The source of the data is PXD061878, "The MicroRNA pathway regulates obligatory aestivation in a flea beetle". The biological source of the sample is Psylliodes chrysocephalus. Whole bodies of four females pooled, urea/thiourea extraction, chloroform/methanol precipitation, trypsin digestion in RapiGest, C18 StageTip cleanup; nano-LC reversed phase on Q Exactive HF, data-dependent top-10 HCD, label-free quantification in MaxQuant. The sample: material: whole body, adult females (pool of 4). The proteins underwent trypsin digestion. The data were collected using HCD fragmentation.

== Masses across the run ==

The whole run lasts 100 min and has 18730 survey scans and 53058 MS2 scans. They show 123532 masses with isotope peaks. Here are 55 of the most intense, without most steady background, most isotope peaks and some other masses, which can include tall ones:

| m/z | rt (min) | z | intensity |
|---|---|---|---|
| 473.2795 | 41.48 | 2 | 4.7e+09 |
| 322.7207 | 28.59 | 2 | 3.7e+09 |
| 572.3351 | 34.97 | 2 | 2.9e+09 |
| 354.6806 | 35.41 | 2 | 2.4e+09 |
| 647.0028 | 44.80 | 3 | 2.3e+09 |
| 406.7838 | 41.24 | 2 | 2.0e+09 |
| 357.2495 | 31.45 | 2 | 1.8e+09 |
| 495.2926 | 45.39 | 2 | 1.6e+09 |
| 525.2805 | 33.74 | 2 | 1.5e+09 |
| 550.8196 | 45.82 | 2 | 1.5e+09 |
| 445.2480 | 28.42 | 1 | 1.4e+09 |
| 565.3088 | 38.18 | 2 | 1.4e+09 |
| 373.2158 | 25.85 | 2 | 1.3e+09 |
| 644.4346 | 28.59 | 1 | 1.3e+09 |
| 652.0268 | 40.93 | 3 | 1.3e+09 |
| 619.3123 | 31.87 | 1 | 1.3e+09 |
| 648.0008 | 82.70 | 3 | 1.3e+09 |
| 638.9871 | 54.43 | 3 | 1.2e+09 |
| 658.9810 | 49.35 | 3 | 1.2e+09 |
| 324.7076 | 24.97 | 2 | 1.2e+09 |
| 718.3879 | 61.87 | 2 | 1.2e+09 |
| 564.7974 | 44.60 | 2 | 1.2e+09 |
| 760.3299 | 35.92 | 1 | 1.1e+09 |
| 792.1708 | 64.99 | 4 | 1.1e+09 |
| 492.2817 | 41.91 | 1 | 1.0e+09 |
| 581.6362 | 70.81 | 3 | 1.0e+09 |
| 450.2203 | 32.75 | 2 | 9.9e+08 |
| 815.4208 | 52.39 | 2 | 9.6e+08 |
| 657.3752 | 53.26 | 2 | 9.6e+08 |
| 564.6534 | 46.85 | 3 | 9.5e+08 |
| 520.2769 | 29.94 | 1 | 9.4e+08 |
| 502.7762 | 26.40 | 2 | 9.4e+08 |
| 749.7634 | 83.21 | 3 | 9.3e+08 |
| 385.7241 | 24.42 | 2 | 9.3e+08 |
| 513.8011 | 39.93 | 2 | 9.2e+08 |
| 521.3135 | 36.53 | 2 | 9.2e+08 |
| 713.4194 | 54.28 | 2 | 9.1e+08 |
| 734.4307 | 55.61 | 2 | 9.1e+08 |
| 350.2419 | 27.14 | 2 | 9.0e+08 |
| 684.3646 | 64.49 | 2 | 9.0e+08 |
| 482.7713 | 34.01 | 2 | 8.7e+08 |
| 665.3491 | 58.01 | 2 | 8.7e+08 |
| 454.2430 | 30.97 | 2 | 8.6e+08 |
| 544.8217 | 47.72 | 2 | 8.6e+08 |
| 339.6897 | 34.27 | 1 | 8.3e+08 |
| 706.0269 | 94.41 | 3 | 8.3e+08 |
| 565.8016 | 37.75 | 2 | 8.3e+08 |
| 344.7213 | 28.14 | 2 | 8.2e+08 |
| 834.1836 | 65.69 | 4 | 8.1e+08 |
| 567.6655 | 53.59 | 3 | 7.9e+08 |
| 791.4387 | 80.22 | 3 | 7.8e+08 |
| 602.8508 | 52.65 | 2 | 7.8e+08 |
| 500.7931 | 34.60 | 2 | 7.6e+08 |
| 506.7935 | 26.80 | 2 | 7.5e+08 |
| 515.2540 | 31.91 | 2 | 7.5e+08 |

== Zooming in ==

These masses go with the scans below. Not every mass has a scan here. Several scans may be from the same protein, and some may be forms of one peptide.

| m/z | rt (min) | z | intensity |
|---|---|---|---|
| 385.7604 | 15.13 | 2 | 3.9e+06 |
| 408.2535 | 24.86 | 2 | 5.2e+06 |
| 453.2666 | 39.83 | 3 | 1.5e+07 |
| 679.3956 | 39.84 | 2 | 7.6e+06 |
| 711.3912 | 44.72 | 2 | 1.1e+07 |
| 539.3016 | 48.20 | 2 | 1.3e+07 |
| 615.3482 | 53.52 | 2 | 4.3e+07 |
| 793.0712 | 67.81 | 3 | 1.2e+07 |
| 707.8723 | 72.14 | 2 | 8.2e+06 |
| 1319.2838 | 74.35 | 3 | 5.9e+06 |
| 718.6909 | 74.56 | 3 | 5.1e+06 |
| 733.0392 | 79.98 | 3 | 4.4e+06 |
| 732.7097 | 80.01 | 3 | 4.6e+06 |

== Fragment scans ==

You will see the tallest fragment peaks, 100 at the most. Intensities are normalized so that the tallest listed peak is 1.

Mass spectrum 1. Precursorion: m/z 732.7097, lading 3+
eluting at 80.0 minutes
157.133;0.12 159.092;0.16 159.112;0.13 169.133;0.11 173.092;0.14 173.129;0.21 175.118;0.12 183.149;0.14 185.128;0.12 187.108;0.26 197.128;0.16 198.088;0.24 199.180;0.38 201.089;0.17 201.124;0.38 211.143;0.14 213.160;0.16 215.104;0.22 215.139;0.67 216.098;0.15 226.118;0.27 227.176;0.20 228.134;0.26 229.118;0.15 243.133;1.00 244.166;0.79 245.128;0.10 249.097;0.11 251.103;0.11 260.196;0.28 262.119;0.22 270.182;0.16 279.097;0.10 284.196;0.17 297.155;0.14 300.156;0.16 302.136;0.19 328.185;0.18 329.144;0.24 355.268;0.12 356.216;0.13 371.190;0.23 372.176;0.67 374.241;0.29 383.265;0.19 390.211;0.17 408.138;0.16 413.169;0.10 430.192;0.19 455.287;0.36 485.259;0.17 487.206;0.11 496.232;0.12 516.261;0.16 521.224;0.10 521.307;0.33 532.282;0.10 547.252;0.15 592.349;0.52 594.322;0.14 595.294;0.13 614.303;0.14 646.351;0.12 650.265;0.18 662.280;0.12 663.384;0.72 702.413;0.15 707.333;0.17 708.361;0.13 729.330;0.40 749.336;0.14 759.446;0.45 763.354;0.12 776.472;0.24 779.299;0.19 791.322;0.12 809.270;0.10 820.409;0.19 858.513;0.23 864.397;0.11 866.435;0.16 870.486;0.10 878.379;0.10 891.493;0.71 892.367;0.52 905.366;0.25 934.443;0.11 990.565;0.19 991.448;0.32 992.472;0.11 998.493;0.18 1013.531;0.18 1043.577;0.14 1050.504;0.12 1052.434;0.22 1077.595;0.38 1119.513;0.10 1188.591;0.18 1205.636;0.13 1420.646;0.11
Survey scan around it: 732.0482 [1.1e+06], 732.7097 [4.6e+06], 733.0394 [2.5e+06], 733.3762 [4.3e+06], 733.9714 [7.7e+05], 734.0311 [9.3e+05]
Rank 1: LEEIEDYVQSVDIAAFNKI
Chance of being right: 99%
Other contenders: none found
Fragment ions:
  243.13 b2
  663.38 y6
  891.49 y8
  372.18 b3
  215.14 a2
  592.35 y5
  759.45 y7-NH3
  729.33 b6
  1077.60 y10
  521.31 y4
  991.45 b8
  374.24 y3
  260.20 y2
  776.47 y7
  371.19 internal DIAA
  430.19 internal QSVD
  990.57 y9
  302.14 internal SVD
  328.19 internal VDI
  390.21 internal FNK
  485.26 b4
  408.14 internal EDY
  300.16 internal DIA
  614.30 b5
  594.32 y11-H2O++
  1205.64 y11
  646.35 y6-NH3
  487.21 internal EIED
  1420.65 b12
  1119.51 b9
  521.22 internal IEDY

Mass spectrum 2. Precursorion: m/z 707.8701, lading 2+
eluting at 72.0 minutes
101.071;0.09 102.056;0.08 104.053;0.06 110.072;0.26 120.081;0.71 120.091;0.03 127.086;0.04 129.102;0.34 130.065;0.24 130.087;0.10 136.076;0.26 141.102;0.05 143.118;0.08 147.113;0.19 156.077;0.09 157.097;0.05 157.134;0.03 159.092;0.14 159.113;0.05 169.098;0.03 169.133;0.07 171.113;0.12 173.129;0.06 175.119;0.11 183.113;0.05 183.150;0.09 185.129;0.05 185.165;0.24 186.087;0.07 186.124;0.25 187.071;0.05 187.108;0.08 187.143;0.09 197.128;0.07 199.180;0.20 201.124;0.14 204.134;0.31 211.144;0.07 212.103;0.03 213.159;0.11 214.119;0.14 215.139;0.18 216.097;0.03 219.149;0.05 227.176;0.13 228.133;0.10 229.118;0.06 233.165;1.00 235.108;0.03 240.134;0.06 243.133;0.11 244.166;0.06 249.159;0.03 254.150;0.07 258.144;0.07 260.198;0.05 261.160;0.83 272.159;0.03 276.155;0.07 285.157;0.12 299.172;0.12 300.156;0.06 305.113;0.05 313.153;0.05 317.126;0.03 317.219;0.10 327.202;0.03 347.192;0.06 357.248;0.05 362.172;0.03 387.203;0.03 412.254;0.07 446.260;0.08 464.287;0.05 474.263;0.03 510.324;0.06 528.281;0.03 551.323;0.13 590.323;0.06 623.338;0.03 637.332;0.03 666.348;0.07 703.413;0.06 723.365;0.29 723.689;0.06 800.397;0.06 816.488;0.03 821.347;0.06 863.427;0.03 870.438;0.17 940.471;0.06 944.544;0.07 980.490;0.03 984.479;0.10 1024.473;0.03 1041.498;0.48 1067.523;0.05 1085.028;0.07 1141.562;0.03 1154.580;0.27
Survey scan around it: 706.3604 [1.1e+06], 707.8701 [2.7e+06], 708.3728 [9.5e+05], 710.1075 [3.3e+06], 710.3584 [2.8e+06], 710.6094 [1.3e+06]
Rank 1: FLIGNFGDSFIGK
Chance of being right: 99%
Other contenders: none found
Fragment ions:
  233.17 a2
  261.16 b2
  120.08 Imm-F
  1041.50 y10
  129.10 y1-H2O
  204.13 y2
  723.37 y7
  1154.58 y11
  186.12 y2-H2O
  199.18 internal LI-CO
  147.11 y1
  870.44 y8
  551.32 y5
  227.18 internal LI
  171.11 internal IG
  285.16 internal IGN
  317.22 y3
  984.48 y9
  130.09 y1-NH3
  143.12 internal IG-CO
  187.11 y2-NH3
  666.35 y6
  464.29 y4
  235.11 internal SF
  528.28 b5-NH3
  1024.47 y10-NH3

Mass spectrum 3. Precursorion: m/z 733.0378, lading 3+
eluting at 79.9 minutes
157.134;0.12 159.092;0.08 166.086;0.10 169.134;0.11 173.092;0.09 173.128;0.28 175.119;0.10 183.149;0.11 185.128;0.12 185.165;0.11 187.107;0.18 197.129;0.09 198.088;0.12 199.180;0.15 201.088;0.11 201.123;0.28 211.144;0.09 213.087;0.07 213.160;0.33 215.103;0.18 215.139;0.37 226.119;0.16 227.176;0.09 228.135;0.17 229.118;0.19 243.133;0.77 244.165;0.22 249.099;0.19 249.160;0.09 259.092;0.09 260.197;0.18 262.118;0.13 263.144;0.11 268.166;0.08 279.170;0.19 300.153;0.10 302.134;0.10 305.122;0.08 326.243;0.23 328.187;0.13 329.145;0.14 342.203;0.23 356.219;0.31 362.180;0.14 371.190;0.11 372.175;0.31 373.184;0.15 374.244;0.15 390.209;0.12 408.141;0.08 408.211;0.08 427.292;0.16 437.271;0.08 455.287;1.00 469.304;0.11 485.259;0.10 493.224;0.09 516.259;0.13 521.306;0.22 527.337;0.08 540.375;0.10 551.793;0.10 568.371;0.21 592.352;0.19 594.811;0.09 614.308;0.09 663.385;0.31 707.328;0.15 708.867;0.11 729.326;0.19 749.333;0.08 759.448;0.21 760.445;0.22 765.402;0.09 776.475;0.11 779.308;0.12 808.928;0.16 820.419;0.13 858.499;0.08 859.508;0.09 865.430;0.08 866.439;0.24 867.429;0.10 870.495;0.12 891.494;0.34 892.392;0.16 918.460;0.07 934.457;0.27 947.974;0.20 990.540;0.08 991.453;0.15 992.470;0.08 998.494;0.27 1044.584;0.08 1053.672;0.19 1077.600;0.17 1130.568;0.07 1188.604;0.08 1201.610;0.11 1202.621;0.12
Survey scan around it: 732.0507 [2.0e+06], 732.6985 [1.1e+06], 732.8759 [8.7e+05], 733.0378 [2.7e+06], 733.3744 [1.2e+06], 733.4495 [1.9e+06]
Rank 1: LEEIEDYVQSVDIAAFNKI selected as M+1
Chance of being right: 80%
Other contenders: LEEIEDYVQ[Deamidated]SVDIAAFNKI, probability 20%
Fragment ions for the first candidate:
  243.13 b2
  215.14 a2
  891.49 y8
  663.39 y6
  372.18 b3
  521.31 y4
  760.45 y7-NH3 isotope
  759.45 y7-NH3
  729.33 b6
  592.35 y5
  260.20 y2
  1077.60 y10
  892.39 b7
  374.24 y3
  991.45 b8
  328.19 internal VDI
  371.19 internal DIAA
  776.48 y7
  300.15 internal DIA
  485.26 b4
  302.13 internal SVD
  594.81 y11-NH3++
  614.31 b5
  408.14 internal EDY
  1188.60 y11-NH3

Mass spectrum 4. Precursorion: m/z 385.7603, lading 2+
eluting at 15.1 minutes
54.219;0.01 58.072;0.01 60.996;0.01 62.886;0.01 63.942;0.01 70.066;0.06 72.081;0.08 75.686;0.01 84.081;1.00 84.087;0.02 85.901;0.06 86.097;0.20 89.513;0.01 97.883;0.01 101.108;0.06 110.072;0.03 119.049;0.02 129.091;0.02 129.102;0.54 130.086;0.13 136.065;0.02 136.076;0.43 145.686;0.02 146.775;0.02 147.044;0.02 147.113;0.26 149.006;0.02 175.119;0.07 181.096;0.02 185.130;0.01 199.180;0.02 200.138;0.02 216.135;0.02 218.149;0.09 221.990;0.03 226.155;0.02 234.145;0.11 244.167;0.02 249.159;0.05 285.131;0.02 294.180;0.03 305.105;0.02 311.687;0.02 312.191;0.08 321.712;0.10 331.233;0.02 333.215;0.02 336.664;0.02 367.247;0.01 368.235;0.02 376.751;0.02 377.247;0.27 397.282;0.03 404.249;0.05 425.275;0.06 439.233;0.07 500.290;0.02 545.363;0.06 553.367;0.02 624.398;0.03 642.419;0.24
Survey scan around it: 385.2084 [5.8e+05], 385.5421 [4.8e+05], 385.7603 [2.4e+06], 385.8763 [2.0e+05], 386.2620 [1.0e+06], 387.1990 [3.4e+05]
Rank 1: KPTLIAK
Chance of being right: 85%
Other contenders: KPTIIAK, probability 10%
Fragment ions for the first candidate:
  84.08 Imm-K-NH3
  129.10 y1-H2O
  377.25 parent-NH3++
  147.11 y1
  642.42 y6
  86.10 Imm-L/I
  130.09 y1-NH3
  321.71 y6++
  218.15 y2
  312.19 internal PTL
  70.07 Imm-P
  545.36 y5
  101.11 a1
  425.28 internal PTLI
  624.40 b6
  294.18 internal PTL-H2O
  226.16 b2
  200.14 y2-H2O
  376.75 parent-H2O++
  553.37 b5
  331.23 y3

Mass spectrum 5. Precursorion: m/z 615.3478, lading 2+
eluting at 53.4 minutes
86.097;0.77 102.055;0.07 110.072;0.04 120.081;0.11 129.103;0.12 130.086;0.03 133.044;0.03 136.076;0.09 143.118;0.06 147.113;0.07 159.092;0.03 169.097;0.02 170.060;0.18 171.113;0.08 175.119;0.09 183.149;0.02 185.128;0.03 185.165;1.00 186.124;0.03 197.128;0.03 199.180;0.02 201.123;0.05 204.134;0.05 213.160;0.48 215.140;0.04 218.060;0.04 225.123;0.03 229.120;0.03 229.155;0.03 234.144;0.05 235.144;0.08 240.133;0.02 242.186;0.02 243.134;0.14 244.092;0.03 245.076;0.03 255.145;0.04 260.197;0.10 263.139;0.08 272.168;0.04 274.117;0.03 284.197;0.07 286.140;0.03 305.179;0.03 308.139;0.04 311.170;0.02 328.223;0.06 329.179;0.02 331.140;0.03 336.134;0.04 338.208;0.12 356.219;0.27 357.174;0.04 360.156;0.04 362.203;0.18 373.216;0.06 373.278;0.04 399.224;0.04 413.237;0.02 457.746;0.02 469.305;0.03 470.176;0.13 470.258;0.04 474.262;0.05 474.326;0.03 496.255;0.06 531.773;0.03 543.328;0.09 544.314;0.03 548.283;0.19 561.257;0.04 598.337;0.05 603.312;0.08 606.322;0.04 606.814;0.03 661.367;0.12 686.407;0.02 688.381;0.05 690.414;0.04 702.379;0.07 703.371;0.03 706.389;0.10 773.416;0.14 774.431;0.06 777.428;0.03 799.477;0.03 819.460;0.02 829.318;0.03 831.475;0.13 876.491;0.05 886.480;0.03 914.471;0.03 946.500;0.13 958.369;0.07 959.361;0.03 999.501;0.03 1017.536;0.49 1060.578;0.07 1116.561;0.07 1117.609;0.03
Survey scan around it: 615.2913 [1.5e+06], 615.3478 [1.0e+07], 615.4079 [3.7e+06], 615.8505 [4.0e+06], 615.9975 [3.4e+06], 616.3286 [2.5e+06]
Rank 1: IVADGLLWGASK
Chance of being right: 99%
Other contenders: none found
Fragment ions:
  185.17 a2
  86.10 Imm-L/I
  1017.54 y10
  213.16 b2
  548.28 y5
  362.20 y4
  946.50 y9
  831.48 y8
  129.10 y1-H2O
  661.37 y6
  171.11 internal VA
  284.20 b3
  147.11 y1
  143.12 internal VA-CO
  234.14 y2
  357.17 internal ADGL
  399.22 b4
  130.09 y1-NH3
  286.14 internal VAD
  159.09 Imm-W
  244.09 internal ADG
  305.18 y3

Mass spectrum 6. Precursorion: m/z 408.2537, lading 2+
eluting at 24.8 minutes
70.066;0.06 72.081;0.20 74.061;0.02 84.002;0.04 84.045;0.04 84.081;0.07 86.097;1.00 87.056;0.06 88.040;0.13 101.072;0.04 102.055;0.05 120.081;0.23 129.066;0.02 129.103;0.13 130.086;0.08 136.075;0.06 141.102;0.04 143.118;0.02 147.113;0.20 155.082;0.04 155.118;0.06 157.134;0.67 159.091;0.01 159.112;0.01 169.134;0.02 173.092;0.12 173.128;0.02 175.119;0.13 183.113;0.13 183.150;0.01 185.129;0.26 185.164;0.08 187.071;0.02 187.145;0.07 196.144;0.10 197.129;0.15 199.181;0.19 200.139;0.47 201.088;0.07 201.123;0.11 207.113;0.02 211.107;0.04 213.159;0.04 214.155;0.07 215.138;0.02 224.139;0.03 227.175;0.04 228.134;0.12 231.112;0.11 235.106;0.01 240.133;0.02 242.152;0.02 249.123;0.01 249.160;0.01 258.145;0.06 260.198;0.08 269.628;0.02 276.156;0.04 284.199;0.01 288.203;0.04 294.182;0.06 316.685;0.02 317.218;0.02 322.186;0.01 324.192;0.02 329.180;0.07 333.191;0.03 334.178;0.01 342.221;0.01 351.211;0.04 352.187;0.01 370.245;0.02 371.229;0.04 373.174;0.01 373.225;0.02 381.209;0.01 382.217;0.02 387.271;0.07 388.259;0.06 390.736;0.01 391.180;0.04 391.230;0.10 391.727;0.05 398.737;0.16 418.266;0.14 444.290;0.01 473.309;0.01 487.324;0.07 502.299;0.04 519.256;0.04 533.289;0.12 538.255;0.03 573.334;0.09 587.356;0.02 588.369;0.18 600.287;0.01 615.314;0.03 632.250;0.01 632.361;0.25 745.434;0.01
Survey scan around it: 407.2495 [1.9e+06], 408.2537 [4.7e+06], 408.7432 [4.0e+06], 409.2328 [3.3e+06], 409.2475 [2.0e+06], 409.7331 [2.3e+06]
Rank 1: NLTVQLK
Chance of being right: 95%
Other contenders: none found
Fragment ions:
  86.10 Imm-L/I
  200.14 a2
  147.11 y1
  72.08 Imm-V
  588.37 y5
  129.10 y1-H2O
  228.13 b2
  130.09 y1-NH3
  260.20 y2
  329.18 b3
  84.08 Imm-K-NH3
  487.32 y4
  388.26 y3
  87.06 a1
  84.05 Imm-Q-NH3
  211.11 b2-NH3
  371.23 y3-NH3
  101.07 Imm-Q
  370.25 y3-H2O
  74.06 Imm-T
  342.22 y6-H2O++

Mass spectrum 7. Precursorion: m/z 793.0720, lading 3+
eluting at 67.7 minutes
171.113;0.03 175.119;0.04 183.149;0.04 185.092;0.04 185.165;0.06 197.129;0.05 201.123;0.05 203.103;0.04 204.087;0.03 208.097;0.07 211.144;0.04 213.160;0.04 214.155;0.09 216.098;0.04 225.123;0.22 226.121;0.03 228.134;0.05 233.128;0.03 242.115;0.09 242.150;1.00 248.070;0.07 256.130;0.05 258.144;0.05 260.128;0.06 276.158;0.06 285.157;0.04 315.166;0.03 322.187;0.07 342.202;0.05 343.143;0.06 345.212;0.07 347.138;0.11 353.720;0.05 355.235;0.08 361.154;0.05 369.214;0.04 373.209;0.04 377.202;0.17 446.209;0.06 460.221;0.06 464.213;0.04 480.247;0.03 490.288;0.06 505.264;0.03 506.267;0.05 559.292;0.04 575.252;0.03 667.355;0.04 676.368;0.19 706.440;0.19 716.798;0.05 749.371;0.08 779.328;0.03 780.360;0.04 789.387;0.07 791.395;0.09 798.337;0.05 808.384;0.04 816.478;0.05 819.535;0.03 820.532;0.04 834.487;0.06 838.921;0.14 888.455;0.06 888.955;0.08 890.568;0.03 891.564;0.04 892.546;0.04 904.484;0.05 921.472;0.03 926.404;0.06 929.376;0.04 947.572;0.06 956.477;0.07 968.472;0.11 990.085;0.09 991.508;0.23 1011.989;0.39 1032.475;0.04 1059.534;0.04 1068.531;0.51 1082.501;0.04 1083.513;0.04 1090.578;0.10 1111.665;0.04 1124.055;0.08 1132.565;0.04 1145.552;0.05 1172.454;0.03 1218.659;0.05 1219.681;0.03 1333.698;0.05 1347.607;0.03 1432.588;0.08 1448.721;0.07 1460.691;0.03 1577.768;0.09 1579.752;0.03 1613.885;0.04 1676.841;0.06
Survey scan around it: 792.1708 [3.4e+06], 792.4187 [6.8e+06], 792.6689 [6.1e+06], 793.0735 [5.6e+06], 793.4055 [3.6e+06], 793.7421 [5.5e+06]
Rank 1: LQISC[Carbamidomethyl]VVEDDKVSIDWLTEK
Chance of being right: 99%
Other contenders: none found
Fragment ions:
  242.15 b2
  1068.53 y18++
  1011.99 y17++
  991.51 y8
  225.12 b2-NH3
  676.37 y5
  377.20 y3
  838.92 y14++
  968.47 y16++
  347.14 internal SC[Carbamidomethyl]V
  1090.58 y9
  1577.77 y13
  214.16 a2
  791.40 y6
  1124.06 y19-NH3++
  355.24 b3
  888.96 y15++ isotope
  789.39 y13++
  248.07 internal SC[Carbamidomethyl]
  1448.72 y12
  888.46 y15++
  446.21 internal SC[Carbamidomethyl]VV
  1676.84 y14
  276.16 y2
  490.29 y4
  460.22 internal ISC[Carbamidomethyl]V
  343.14 internal ISC[Carbamidomethyl]-H2O
  1333.70 y11
  258.14 y2-H2O
  904.48 y7
  201.12 internal IS
  361.15 internal ISC[Carbamidomethyl]
  667.36 y11++
  1059.53 y18-H2O++
  1132.57 y19++

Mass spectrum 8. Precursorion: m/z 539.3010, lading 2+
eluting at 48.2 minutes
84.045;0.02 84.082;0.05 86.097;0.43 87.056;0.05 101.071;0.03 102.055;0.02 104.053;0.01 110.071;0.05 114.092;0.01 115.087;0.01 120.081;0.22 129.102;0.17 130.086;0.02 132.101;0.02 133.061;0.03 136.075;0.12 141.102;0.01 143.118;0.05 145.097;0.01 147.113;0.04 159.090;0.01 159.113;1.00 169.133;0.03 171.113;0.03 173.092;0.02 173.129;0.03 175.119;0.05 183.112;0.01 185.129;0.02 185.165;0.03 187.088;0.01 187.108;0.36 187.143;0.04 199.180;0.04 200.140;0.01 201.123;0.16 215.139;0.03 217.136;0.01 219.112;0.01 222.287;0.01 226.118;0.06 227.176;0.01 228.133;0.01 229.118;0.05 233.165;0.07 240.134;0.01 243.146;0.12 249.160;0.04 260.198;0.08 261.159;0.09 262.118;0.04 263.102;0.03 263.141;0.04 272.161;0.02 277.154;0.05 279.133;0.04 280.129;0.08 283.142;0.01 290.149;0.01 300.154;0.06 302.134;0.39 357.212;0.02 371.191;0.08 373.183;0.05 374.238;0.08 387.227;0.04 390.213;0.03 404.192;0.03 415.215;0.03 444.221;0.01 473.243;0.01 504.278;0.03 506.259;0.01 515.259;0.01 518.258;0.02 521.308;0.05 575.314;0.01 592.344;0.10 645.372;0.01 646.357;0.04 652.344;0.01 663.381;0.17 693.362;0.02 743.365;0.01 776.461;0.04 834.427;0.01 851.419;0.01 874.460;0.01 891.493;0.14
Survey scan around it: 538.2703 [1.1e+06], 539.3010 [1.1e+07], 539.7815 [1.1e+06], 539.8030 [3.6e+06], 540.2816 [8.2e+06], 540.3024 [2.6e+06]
Compared with scan 1, this peptide measures about 1118.52 Da lighter. Recurring here: that scan's y2, y3, y4, y5, y6, y7 and y8. Shifted by that mass: scan 1's b12 to 302.13 (b3 here).
Rank 1: SVDIAAFNKI
Chance of being right: 99%
Other contenders: none found
Fragment ions:
  159.11 a2
  86.10 Imm-L/I
  302.13 b3
  187.11 b2
  120.08 Imm-F
  663.38 y6
  201.12 internal DI-CO
  891.49 y8
  243.15 internal NK
  592.34 y5
  374.24 y3
  260.20 y2
  371.19 internal DIAA
  300.15 internal DIA
  229.12 internal DI
  521.31 y4
  84.08 Imm-K-NH3
  87.06 Imm-N
  776.46 y7
  262.12 internal FN
  646.36 y6-NH3
  390.21 internal FNK
  415.22 b4
  404.19 internal AAFN
  504.28 y4-NH3
  357.21 y3-NH3
  185.13 internal IA
  132.10 y1
  575.31 y5-NH3
  874.46 y8-NH3
  219.11 internal AF
  290.15 internal AAF
  114.09 y1-H2O

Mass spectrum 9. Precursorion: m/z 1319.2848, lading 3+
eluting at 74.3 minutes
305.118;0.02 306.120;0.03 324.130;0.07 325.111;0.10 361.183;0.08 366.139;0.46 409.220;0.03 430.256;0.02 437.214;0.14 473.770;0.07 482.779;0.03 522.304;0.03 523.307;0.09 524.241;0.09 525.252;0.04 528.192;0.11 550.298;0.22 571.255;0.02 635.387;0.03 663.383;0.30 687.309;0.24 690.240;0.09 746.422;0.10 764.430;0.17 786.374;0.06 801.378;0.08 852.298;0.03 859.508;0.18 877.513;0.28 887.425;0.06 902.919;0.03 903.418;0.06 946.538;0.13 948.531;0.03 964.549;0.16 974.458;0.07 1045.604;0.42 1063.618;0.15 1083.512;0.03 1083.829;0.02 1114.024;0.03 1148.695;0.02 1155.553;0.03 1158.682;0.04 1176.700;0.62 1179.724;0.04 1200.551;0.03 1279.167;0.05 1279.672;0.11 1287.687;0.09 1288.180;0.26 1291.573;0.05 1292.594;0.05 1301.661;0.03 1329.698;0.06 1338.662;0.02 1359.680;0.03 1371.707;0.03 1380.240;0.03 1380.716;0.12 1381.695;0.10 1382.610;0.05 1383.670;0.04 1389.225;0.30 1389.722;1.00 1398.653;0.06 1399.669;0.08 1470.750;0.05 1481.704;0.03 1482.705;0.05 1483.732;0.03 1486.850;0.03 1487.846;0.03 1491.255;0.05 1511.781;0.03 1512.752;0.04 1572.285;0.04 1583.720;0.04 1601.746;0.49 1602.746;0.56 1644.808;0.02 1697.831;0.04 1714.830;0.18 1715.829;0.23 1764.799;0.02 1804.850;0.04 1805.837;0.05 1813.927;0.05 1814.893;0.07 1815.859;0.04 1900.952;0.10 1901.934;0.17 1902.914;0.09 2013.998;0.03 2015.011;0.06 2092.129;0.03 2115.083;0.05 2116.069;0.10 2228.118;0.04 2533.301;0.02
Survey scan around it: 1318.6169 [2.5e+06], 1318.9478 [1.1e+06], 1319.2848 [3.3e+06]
Rank 1: unidentified

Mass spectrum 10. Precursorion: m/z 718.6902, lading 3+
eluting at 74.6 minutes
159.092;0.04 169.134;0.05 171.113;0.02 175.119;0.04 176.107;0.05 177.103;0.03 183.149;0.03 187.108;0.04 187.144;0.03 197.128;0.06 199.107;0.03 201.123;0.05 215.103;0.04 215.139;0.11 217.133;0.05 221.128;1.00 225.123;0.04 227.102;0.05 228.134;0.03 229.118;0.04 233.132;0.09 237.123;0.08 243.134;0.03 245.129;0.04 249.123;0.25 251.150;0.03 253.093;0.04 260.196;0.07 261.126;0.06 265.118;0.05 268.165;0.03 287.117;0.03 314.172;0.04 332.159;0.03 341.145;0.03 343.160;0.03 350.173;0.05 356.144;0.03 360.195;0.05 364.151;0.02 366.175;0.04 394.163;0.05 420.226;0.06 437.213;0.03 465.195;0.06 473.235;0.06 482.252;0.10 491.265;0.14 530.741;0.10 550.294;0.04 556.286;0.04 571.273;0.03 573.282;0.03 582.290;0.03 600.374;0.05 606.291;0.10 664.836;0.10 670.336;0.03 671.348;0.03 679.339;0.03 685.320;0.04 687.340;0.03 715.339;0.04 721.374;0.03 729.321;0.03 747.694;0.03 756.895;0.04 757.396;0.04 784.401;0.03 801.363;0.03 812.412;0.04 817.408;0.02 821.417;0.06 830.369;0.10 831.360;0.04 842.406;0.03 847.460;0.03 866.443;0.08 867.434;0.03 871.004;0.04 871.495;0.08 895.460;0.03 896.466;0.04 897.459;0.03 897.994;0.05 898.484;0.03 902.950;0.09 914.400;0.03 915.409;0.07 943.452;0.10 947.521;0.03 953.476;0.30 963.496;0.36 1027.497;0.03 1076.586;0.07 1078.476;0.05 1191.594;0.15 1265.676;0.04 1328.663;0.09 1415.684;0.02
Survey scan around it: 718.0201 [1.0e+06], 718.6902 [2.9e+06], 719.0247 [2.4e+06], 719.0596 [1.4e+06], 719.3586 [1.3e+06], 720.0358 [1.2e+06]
Rank 1: TFTYEALHDLPFLDAC[Carbamidomethyl]LK
Chance of being right: 99%
Other contenders: none found
Fragment ions:
  221.13 a2
  963.50 y8
  953.48 y16++
  249.12 b2
  1191.59 y10
  491.27 y4
  606.29 y5
  482.25 y8++
  664.84 y11++
  530.74 b9-H2O++
  902.95 y15++
  1328.66 y11
  237.12 internal TY-CO
  866.44 y7
  1076.59 y9
  260.20 y2
  821.42 y14++
  420.23 y3
  473.24 internal DLPF
  465.20 internal TYEA
  217.13 internal PF-CO
  360.20 y6++
  350.17 b3
  1078.48 b9
  265.12 internal TY
  394.16 internal TYE
  201.12 internal DL-CO
  366.18 internal LHD
  229.12 internal DL
  253.09 internal HD
  812.41 y14-H2O++
  314.17 internal EAL
  757.40 y13++ isotope
  756.90 y13++
  245.13 internal PF
  332.16 b3-H2O
  721.37 y12++
  251.15 internal LH
  437.21 internal ALHD
  364.15 internal YEA

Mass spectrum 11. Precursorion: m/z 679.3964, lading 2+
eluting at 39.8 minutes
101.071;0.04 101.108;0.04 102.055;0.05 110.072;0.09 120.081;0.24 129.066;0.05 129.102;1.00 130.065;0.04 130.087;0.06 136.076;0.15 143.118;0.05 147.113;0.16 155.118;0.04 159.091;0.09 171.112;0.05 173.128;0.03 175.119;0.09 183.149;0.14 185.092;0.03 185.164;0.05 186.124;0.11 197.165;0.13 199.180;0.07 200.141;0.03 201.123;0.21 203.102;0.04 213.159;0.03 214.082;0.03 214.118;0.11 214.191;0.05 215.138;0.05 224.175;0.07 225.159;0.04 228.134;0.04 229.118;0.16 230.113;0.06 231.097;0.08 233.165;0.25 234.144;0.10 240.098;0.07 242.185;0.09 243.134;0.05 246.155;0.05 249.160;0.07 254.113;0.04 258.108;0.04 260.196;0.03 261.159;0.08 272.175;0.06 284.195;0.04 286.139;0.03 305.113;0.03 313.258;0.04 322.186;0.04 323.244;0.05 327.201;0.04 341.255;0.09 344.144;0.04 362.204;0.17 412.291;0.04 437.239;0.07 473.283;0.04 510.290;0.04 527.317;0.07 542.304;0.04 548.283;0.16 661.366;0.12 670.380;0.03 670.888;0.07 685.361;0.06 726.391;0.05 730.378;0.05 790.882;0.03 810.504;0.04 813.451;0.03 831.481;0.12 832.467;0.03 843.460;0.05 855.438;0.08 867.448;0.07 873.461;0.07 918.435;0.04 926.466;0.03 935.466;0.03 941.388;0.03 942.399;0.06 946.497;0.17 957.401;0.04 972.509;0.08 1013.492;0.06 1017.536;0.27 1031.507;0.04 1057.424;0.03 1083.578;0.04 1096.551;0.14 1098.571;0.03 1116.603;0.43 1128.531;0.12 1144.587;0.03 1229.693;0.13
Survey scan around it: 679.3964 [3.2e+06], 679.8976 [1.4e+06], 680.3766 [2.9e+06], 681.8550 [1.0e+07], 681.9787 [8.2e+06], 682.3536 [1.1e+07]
Relative to scan 5, this peptide measures about 128.10 Da heavier. The peaks in common include scan 5's y1, y2, y4, y5, y6, y8, y9 and y10. Moved by the same mass: that scan's b2 to 341.26 (b3 here), b3 to 412.29 (b4 here), b4 to 527.32 (b5 here).
Rank 1: KIVADGLLWGASK
Chance of being right: 99%
Other contenders: none found
Fragment ions:
  129.10 y1-H2O
  1116.60 y11
  1017.54 y10
  362.20 y4
  946.50 y9
  548.28 y5
  147.11 y1
  1229.69 y12
  831.48 y8
  661.37 y6
  234.14 y2
  159.09 Imm-W
  242.19 b2
  341.26 b3
  224.18 b2-H2O
  527.32 b5
  670.89 parent-NH3++
  130.09 y1-NH3
  323.24 b3-H2O
  214.19 a2
  225.16 b2-NH3
  284.20 internal IVA
  810.50 b8
  313.26 a3
  510.29 b5-NH3
  101.11 a1
  412.29 b4
  286.14 internal VAD
Likely co-fragmented peptide: VEDSAEYQIFR, 2+, precursor 678.82. Ions: y1 175.12, b2 229.12, y2 322.19, b3 344.14, y5 726.39, y6 855.44, y7 926.47, y9 1128.53

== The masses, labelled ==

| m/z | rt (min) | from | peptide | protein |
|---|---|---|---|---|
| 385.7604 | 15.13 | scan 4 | KPTLIAK | Elongation factor 1-delta (A0A9P0CMZ4) |
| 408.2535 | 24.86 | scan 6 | NLTVQLK | Cytochrome P450 (A0A9P0GI74) |
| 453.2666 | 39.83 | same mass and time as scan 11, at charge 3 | KIVADGLLWGASK | Elongation factor 1-delta (A0A9P0CMZ4) |
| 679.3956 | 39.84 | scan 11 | KIVADGLLWGASK | Elongation factor 1-delta (A0A9P0CMZ4) |
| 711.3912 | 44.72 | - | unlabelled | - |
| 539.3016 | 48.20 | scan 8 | SVDIAAFNKI | Elongation factor 1-delta (A0A9P0CMZ4) |
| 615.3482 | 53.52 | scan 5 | IVADGLLWGASK | Elongation factor 1-delta (A0A9P0CMZ4) |
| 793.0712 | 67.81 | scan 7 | LQISC[Carbamidomethyl]VVEDDKVSIDWLTEK | Elongation factor 1-delta (A0A9P0CMZ4) |
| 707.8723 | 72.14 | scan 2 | FLIGNFGDSFIGK | Cytochrome P450 (A0A9P0GI74) |
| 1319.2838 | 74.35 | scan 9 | unlabelled | - |
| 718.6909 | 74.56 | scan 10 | TFTYEALHDLPFLDAC[Carbamidomethyl]LK | Cytochrome P450 (A0A9P0GI74) |
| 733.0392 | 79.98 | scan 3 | LEEIEDYVQSVDIAAFNKI selected as M+1 (uncertain) | Elongation factor 1-delta (A0A9P0CMZ4) |
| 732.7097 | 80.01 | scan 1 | LEEIEDYVQSVDIAAFNKI | Elongation factor 1-delta (A0A9P0CMZ4) |

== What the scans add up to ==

- Scans 1, 3, 4, 5, 7, 8 and 11: 6 peptides of Elongation factor 1-delta (PSYICH_LOCUS4409, A0A9P0CMZ4). These scans cover residues 161-167, 192-204 and 215-253 of its 253 residues.
- Scans 2, 6 and 10: 3 peptides of Cytochrome P450 (PSYICH_LOCUS11538, A0A9P0GI74). These scans cover residues 36-48, 336-353 and 384-390 of its 497 residues.